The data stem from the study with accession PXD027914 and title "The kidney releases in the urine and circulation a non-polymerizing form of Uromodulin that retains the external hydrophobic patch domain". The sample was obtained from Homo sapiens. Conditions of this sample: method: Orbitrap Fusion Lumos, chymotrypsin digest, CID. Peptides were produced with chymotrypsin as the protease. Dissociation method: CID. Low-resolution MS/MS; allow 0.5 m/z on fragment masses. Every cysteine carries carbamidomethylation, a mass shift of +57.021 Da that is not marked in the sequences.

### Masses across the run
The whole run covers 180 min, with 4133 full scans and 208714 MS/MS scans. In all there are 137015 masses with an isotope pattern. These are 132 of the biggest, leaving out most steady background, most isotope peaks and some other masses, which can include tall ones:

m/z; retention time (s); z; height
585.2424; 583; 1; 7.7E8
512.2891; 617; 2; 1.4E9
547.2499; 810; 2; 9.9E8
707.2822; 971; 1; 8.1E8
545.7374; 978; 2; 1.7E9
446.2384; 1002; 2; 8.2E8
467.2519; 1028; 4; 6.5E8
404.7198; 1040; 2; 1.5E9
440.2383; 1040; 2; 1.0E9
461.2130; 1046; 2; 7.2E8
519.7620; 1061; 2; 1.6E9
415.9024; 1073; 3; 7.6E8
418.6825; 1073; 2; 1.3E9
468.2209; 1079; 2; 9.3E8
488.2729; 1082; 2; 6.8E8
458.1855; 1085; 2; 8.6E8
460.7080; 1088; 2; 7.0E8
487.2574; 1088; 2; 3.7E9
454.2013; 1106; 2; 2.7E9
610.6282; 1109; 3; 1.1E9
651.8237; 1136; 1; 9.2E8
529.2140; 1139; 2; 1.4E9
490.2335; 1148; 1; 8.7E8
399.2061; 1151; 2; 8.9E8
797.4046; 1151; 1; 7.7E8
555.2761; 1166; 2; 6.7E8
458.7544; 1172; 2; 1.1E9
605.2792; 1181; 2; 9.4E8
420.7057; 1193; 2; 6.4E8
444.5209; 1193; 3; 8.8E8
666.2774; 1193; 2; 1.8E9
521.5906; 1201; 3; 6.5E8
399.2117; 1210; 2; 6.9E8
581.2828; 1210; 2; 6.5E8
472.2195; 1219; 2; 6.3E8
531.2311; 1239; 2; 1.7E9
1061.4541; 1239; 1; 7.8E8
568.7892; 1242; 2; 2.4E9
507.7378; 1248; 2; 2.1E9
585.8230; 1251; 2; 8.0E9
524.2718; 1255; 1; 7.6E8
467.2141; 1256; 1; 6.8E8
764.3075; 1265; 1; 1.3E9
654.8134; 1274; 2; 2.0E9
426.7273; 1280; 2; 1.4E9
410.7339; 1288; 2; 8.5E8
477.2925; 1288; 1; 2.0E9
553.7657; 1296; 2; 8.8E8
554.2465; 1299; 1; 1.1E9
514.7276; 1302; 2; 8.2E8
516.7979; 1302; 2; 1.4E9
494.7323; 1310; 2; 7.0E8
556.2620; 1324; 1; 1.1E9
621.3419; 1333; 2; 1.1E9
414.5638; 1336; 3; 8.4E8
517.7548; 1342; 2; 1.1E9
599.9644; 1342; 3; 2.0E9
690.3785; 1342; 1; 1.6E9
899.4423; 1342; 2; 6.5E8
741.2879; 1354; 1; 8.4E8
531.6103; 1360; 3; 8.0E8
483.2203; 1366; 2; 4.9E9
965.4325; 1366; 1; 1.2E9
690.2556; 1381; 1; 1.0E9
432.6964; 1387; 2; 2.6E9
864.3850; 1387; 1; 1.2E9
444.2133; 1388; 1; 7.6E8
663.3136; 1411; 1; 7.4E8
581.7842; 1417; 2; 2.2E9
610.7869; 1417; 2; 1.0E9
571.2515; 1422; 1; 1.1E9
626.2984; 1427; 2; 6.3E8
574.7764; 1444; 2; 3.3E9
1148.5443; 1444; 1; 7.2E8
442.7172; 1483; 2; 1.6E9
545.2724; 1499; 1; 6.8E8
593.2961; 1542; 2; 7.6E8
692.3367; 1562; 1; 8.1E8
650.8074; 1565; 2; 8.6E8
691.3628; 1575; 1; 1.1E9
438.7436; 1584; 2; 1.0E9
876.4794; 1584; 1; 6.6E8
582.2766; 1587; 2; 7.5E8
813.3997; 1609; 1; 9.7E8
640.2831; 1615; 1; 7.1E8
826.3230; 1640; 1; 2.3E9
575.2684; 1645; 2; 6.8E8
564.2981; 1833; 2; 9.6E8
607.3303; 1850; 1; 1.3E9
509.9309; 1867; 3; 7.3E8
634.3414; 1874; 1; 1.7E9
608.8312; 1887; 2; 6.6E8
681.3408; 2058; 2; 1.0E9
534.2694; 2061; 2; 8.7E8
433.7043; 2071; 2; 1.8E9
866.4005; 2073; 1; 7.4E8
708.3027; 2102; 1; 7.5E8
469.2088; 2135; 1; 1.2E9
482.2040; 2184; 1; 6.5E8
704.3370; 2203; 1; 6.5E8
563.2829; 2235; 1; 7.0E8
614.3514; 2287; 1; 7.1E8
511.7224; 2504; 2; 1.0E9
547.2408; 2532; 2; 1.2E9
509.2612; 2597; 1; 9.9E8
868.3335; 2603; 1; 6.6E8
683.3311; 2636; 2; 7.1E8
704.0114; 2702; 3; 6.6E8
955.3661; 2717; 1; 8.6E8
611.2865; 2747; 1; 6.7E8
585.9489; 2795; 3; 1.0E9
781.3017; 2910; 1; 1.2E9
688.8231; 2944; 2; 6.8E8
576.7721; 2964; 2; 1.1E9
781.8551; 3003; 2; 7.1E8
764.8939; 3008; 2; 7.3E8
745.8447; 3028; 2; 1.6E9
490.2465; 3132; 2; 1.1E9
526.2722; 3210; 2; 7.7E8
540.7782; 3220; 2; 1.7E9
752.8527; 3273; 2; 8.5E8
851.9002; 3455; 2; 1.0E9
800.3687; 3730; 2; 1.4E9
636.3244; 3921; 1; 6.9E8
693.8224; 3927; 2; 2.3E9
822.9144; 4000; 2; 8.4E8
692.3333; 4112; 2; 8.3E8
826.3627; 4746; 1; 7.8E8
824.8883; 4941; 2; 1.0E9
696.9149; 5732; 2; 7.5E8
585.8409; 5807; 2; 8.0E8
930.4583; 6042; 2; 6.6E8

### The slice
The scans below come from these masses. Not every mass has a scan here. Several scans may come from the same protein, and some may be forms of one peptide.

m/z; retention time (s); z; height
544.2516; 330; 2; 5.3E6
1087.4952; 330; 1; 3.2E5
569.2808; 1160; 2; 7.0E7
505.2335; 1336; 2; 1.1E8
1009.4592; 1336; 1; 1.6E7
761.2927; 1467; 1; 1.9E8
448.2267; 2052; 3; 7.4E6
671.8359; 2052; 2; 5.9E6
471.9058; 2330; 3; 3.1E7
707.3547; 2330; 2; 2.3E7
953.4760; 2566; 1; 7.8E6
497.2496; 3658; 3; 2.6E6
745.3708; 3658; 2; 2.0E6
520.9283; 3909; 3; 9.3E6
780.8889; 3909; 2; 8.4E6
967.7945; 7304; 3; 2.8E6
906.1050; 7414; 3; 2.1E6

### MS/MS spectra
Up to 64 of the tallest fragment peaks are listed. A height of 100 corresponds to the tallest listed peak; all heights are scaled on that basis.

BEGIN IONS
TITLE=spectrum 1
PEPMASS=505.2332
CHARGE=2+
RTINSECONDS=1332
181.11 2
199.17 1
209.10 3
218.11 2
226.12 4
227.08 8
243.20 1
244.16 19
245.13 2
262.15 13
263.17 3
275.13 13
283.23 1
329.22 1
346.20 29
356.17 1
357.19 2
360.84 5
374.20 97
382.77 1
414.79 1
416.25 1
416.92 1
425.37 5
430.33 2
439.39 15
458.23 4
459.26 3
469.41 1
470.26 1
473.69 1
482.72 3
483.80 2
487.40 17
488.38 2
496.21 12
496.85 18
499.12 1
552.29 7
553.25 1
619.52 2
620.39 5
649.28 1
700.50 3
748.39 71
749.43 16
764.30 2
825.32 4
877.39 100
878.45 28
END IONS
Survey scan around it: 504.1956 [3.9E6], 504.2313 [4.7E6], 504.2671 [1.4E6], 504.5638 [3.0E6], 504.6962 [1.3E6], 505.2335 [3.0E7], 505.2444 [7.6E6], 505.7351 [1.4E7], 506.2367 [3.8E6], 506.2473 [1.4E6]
Putative peptide: ALDHDPVEN
ID confidence: 99%
Next best: nothing close
Peak identities: y2+ (262.15), y4+ (458.23), y7+ (825.32), b5+ (552.29), b7+ (748.39), b8+ (877.39), b8++ (439.39), y2-H2O+ (244.16), prec-H2O++ (496.21), b5+ 13C (553.25), b7+ 13C (749.43), b8+ 13C (878.45)

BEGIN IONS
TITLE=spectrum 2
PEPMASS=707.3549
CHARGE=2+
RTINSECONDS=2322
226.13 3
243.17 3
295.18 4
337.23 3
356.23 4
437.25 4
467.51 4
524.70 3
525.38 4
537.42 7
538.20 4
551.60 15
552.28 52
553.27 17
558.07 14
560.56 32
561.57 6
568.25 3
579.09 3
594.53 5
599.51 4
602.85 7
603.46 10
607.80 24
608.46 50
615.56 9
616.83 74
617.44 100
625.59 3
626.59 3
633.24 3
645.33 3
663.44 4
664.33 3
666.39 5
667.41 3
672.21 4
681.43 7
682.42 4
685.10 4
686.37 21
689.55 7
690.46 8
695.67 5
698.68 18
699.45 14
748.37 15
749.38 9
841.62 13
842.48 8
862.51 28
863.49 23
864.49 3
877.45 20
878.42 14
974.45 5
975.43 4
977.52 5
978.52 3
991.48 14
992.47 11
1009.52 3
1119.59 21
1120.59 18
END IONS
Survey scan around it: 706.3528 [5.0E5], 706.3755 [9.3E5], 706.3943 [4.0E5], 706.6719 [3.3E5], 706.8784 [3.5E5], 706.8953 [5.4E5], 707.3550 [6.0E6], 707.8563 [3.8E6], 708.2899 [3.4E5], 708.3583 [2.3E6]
Compared with scan 1, this peptide measures about 404.24 Da heavier. Shared peaks include scan 1's b5+, b7+ and b8+. Moved by the same mass: that scan's y2+ to 666.39 (y5+ here), y4+ to 862.51 (y7+ here).
Putative peptide: ALDHDPVENKIY
ID confidence: 99%
Next best: nothing close
Peak identities: y2+ (295.18), y4+ (537.42), y5+ (666.39), y7+ (862.51), y8+ (977.52), y9++ (558.07), y10++ (615.56), b4+ (437.25), b5+ (552.28), b7+ (748.37), b8+ (877.45), b9+ (991.48), b10+ (1119.59), b10++ (560.56), b11++ (616.83), b9-NH3+ (974.45), prec-H2O++ (698.68), b5+ 13C (553.27), y5+ 13C (667.41), b8+ 13C (878.42), y8+ 13C (978.52), b9+ 13C (992.47), b10+ 13C (1120.59)

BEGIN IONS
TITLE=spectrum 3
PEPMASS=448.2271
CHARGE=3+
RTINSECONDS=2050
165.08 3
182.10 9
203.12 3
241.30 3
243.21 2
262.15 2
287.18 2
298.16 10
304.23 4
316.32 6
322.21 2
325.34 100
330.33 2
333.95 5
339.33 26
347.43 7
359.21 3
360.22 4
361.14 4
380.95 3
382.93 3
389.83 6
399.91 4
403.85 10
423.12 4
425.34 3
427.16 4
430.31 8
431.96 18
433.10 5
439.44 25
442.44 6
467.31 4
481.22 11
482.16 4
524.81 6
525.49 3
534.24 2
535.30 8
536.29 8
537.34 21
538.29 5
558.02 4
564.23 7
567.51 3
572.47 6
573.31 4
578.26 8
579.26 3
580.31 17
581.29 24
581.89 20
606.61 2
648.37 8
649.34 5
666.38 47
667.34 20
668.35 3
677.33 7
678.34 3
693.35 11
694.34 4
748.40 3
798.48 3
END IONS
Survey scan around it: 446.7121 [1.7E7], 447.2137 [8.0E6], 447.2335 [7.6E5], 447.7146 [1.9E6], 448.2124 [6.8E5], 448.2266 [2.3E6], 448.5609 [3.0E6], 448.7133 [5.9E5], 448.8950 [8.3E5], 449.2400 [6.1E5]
Relative to scan 2, this peptide measures about 71.04 Da lighter. The peaks in common include that scan's y4+ and y5+. Moved by the same mass, divided by the ion's charge: that scan's b5+ to 481.22 (b4+ here), b7+ to 677.33 (b6+ here), b10++ to 524.81 (b9++ here), b11++ to 581.29 (b10++ here).
Putative peptide: LDHDPVENKIY
ID confidence: 99%
Next best: nothing close
Peak identities: y1+ (182.10), y4+ (537.34), y5+ (666.38), y7++ (431.96), b4+ (481.22), b5+ (578.26), b6+ (677.33), b6++ (339.33), b7++ (403.85), b9++ (524.81), b10++ (581.29), b4+ 13C (482.16), y4+ 13C (538.29), b5+ 13C (579.26), y5+ 13C (667.34), b6+ 13C (678.34)

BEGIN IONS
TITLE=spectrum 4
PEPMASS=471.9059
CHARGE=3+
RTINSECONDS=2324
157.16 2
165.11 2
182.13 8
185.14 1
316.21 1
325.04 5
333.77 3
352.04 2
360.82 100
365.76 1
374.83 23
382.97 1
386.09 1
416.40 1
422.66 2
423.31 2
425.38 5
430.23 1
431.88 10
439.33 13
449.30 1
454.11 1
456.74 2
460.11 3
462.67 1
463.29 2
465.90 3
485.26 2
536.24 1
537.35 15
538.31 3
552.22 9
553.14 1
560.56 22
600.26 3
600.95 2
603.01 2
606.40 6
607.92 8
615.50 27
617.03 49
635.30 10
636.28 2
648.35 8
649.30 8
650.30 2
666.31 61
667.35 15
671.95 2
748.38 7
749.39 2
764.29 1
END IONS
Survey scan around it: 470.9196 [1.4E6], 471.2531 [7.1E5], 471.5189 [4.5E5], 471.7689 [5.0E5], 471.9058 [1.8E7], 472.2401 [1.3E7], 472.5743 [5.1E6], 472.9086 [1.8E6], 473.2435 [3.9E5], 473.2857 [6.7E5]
Same neutral mass as scan 2, in a different charge state and at about the same time. Recurring here: that scan's b5+, b7+, b10++, b11++, y4+, y5+ and y10++.
Putative peptide: ALDHDPVENKIY
ID confidence: 99%
Next best: nothing close
Peak identities: y1+ (182.13), y4+ (537.35), y5+ (666.31), y5++ (333.77), y7++ (431.88), y10++ (615.50), y11++ (671.95), b5+ (552.22), b6+ (649.30), b7+ (748.38), b7++ (374.83), b8++ (439.33), b10++ (560.56), b11++ (617.03), y5-H2O+ (648.35), y10-H2O++ (606.40), b11-H2O++ (607.92), y4+ 13C (538.31), b5+ 13C (553.14), b6+ 13C (650.30), y5+ 13C (667.35), b7+ 13C (749.39)

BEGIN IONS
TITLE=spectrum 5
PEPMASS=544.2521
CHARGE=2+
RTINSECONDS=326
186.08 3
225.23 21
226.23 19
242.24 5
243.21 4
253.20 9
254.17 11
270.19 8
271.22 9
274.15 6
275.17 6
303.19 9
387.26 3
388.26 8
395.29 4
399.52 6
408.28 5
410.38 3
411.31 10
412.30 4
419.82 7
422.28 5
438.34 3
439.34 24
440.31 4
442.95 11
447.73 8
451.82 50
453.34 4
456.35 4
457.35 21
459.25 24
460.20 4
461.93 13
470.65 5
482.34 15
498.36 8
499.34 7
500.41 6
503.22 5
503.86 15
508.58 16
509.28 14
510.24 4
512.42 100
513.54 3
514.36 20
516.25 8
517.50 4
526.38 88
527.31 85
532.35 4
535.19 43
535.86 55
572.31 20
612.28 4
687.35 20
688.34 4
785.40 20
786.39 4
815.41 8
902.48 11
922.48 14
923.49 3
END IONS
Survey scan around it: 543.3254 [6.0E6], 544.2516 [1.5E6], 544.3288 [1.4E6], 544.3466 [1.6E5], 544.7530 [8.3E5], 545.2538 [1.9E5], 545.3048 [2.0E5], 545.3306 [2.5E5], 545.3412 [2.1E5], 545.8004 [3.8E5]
Putative peptide: ANSQDIRHM(+15.99)
ID confidence: 99%
Next best: nothing close
Peak identities: y2+ (303.19), y3+ (459.25), y4+ (572.31), y5+ (687.35), y6+ (815.41), y6++ (408.28), y7+ (902.48), y7++ (451.82), b2+ (186.08), b5+ (516.25), b7+ (785.40), b8+ (922.48), b8++ (461.93), b6-NH3+ (612.28), prec-H2O++ (535.19), y3+ 13C (460.20), y5+ 13C (688.34), b7+ 13C (786.39), b8+ 13C (923.49)

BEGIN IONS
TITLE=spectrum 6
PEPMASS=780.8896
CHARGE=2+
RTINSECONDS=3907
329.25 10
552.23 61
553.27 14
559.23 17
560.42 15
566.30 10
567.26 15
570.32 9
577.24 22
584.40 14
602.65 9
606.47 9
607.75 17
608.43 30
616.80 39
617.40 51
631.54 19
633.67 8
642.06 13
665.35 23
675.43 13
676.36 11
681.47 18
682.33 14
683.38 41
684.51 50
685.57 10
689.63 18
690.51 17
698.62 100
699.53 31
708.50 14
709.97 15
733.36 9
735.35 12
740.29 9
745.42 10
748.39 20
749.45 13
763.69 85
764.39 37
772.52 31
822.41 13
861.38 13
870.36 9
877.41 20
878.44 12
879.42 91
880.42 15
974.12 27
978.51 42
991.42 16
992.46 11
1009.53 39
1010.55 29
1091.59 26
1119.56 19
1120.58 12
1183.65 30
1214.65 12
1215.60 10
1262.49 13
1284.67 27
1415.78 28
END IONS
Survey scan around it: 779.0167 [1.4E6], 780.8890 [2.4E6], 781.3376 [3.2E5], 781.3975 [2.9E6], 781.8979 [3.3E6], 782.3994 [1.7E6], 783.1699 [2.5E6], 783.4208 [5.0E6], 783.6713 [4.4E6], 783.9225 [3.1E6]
Relative to scan 4, this peptide measures about 147.07 Da heavier. Shared peaks include that scan's b5+, b7+ and b11++. Moved by the same mass, divided by the ion's charge: that scan's y1+ to 329.25 (y2+ here), y4+ to 684.51 (y5+ here), y11++ to 745.42 (y12++ here).
Putative peptide: ALDHDPVENKIYF
ID confidence: 99%
Next best: nothing close
Peak identities: y2+ (329.25), y4+ (570.32), y5+ (684.51), y8+ (1009.53), y10++ (631.54), y12++ (745.42), b5+ (552.23), b7+ (748.39), b8+ (877.41), b9+ (991.42), b10+ (1119.56), b11++ (616.80), b12++ (698.62), b11-H2O+ (1214.65), a10+ (1091.59), y5+ 13C (685.57), b7+ 13C (749.45), b8+ 13C (878.44), y8+ 13C (1010.55), b10+ 13C (1120.58)

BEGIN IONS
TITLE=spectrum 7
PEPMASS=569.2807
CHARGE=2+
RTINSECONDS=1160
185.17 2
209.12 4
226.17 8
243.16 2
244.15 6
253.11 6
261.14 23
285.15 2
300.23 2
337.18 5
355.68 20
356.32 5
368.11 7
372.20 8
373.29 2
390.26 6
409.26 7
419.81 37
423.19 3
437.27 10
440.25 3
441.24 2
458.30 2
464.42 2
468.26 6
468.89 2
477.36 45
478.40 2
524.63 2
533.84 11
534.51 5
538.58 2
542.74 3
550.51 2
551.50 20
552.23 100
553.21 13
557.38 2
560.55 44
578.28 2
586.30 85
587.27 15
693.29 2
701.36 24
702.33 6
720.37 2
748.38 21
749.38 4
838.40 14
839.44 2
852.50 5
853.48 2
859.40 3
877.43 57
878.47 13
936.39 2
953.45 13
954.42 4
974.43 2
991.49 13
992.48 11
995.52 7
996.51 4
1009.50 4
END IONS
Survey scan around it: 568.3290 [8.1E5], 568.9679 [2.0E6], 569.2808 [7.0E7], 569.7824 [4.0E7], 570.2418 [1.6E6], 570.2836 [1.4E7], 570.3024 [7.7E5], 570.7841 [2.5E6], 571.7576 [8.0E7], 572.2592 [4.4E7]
Against scan 1, the neutral mass is about 128.10 Da heavier. Shared peaks include scan 1's b5+, b7+ and b8+. Shifted by that mass: scan 1's y2+ to 390.26 (y3+ here), y4+ to 586.30 (y5+ here), y7+ to 953.45 (y8+ here).
Putative peptide: ALDHDPVENK
ID confidence: 99%
Next best: nothing close
Peak identities: y2+ (261.14), y3+ (390.26), y5+ (586.30), y6+ (701.36), y7+ (838.40), y7++ (419.81), y8+ (953.45), y8++ (477.36), y9++ (533.84), b2+ (185.17), b3+ (300.23), b4+ (437.27), b5+ (552.23), b7+ (748.38), b8+ (877.43), b9+ (991.49), y2-H2O+ (243.16), y2-NH3+ (244.15), y3-H2O+ (372.20), y8-NH3+ (936.39), b8-H2O+ (859.40), b9-NH3+ (974.43), a4+ (409.26), a7+ (720.37), prec-H2O++ (560.55), b5+ 13C (553.21), y5+ 13C (587.27), y6+ 13C (702.33), b7+ 13C (749.38), y7+ 13C (839.44), b8+ 13C (878.47), y8+ 13C (954.42)

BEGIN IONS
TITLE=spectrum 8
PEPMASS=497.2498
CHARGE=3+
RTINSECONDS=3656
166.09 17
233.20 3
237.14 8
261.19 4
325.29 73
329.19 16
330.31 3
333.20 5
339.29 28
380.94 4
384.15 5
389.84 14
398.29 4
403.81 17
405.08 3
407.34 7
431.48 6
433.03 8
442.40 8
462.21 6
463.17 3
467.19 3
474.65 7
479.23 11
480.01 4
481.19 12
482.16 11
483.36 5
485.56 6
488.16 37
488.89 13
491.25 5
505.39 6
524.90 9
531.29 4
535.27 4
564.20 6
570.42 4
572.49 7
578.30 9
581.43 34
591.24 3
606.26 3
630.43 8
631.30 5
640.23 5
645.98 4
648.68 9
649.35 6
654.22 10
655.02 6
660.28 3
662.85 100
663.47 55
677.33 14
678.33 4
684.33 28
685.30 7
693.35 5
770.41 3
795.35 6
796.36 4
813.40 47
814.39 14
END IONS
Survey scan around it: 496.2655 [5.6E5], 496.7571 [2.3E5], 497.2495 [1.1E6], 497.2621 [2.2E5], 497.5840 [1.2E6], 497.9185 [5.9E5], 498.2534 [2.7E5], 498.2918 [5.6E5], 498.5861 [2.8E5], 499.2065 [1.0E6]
Against scan 6, this peptide measures about 71.04 Da lighter. The peaks in common include that scan's y2+, y4+ and y5+. Moved by the same mass, divided by the ion's charge: that scan's b5+ to 481.19 (b4+ here), b7+ to 677.33 (b6+ here), b11++ to 581.43 (b10++ here), b12++ to 662.85 (b11++ here).
Putative peptide: LDHDPVENKIYF
ID confidence: 99%
Next best: nothing close
Peak identities: y1+ (166.09), y2+ (329.19), y4+ (570.42), y5+ (684.33), y6+ (813.40), y6++ (407.34), y8++ (505.39), b4+ (481.19), b5+ (578.30), b6+ (677.33), b6++ (339.29), b7++ (403.81), b9++ (524.90), b10++ (581.43), b11++ (662.85), b6+ 13C (678.33), y5+ 13C (685.30), y6+ 13C (814.39)

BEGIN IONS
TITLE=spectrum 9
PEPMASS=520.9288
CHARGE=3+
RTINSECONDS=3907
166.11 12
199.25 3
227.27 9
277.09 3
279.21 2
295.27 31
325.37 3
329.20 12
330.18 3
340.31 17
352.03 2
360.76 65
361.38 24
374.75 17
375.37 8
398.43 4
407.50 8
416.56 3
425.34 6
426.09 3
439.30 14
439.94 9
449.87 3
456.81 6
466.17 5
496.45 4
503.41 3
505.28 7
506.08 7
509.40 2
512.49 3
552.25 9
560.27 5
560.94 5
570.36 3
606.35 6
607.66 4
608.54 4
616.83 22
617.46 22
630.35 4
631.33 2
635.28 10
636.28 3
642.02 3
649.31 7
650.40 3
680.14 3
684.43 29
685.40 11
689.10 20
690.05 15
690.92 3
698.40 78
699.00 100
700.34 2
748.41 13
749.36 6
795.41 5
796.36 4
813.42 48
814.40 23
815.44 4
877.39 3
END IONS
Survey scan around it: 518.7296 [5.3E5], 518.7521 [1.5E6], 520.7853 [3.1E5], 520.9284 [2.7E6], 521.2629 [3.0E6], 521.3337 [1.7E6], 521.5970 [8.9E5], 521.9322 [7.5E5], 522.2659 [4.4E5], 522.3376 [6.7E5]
The same neutral mass as scan 6, at another charge and at about the same time. The peaks in common include that scan's b5+, b7+, b8+, b11++, b12++, y2+, y4+ and y5+.
Putative peptide: ALDHDPVENKIYF
ID confidence: 99%
Next best: nothing close
Peak identities: y1+ (166.11), y2+ (329.20), y4+ (570.36), y5+ (684.43), y6+ (813.42), y6++ (407.50), y7++ (456.81), y8++ (505.28), y11++ (689.10), b5+ (552.25), b6+ (649.31), b6++ (325.37), b7+ (748.41), b7++ (374.75), b8+ (877.39), b8++ (439.30), b10++ (560.27), b11++ (616.83), b12++ (698.40), y6-H2O+ (795.41), b6+ 13C (650.40), y5+ 13C (685.40), b7+ 13C (749.36), y6+ 13C (814.40)

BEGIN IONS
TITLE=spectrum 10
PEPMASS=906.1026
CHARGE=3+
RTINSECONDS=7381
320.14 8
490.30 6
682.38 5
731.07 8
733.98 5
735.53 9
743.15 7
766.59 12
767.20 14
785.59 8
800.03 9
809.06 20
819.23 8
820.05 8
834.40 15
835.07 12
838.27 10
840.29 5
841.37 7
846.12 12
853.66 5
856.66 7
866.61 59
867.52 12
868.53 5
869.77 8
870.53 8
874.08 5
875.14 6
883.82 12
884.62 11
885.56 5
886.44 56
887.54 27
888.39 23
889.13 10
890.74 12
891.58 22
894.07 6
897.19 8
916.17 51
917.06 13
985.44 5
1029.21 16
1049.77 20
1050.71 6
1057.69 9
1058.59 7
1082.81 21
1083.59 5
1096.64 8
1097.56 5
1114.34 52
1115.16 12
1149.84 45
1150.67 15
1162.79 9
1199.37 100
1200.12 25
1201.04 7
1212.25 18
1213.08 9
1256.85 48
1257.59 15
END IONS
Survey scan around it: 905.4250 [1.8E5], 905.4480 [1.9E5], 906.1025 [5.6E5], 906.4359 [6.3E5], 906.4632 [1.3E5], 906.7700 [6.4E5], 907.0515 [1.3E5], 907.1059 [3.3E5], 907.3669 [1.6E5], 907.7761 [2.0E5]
Putative peptide: M(+15.99)DGSQRERLIEEGVDVPEGLAVDW
ID confidence: 90%
Next best: nothing close
Peak identities: y4+ (490.30), y8+ (886.44), y9+ (985.44), b12++ (731.07), b14++ (809.06), b15++ (866.61), b16++ (916.17), b18++ (1029.21), b19++ (1057.69), b20++ (1114.34), b20+++ (743.15), b21++ (1149.84), b23++ (1256.85), b23+++ (838.27), y2+ or b3+ (320.14), y8+ 13C (887.54)

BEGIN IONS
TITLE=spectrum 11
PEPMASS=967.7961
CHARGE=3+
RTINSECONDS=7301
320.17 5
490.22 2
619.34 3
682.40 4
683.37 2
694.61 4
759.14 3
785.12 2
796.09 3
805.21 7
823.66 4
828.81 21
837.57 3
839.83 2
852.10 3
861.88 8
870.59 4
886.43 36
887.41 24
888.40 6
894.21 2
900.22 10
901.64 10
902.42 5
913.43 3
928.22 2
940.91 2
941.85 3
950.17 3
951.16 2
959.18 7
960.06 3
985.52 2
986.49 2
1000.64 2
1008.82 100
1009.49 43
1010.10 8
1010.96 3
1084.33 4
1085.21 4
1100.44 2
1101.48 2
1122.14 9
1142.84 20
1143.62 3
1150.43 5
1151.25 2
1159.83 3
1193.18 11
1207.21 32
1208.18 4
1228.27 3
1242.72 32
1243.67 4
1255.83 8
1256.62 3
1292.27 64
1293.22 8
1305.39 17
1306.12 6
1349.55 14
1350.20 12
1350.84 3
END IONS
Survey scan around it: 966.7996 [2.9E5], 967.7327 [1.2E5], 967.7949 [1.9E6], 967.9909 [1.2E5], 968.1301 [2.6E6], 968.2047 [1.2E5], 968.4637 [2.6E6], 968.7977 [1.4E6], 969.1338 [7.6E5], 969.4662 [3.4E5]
Against scan 10, this peptide measures about 185.08 Da heavier. Shared peaks include that scan's y4+, y8+ and y9+. Shifted by that mass, divided by the ion's charge: that scan's b12++ to 823.66 (b14++ here), b14++ to 901.64 (b16++ here), b15++ to 959.18 (b17++ here), b16++ to 1008.82 (b18++ here).
Putative peptide: ANM(+15.99)DGSQRERLIEEGVDVPEGLAVDW
ID confidence: 90%
Next best: nothing close
Peak identities: y2+ (320.17), y4+ (490.22), y8+ (886.43), y9+ (985.52), y10+ (1100.44), b13++ (759.14), b14++ (823.66), b15++ (852.10), b16++ (901.64), b17++ (959.18), b18++ (1008.82), b23+++ (828.81), b24+++ or y16-H2O++ (861.88), y24-H2O+++ or b25+++ (900.22), b25++ or y24-H2O++ (1349.55), y8+ 13C (887.41)

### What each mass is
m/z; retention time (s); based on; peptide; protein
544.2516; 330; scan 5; ANSQDIRHM(+15.99); EGF
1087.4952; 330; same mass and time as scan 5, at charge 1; ANSQDIRHM(+15.99); EGF
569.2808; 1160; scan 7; ALDHDPVENK; EGF
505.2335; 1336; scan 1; ALDHDPVEN; EGF
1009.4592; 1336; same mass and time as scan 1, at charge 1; ALDHDPVEN; EGF
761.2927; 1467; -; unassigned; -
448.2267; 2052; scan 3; LDHDPVENKIY; EGF
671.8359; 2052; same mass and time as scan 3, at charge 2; LDHDPVENKIY; EGF
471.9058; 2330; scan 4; ALDHDPVENKIY; EGF
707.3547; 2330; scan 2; ALDHDPVENKIY; EGF
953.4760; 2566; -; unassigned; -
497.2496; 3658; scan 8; LDHDPVENKIYF; EGF
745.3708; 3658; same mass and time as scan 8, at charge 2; LDHDPVENKIYF; EGF
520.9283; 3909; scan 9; ALDHDPVENKIYF; EGF
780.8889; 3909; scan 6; ALDHDPVENKIYF; EGF
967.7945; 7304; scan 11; ANM(+15.99)DGSQRERLIEEGVDVPEGLAVDW; EGF
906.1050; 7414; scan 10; M(+15.99)DGSQRERLIEEGVDVPEGLAVDW; EGF

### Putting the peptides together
- Scans 1, 2, 3, 4, 5, 6, 7, 8, 9, 10 and 11: 9 peptides of Pro-epidermal growth factor (EGF, P01133). These scans cover residues 488-496, 516-528 and 539-564 of its 1207 residues.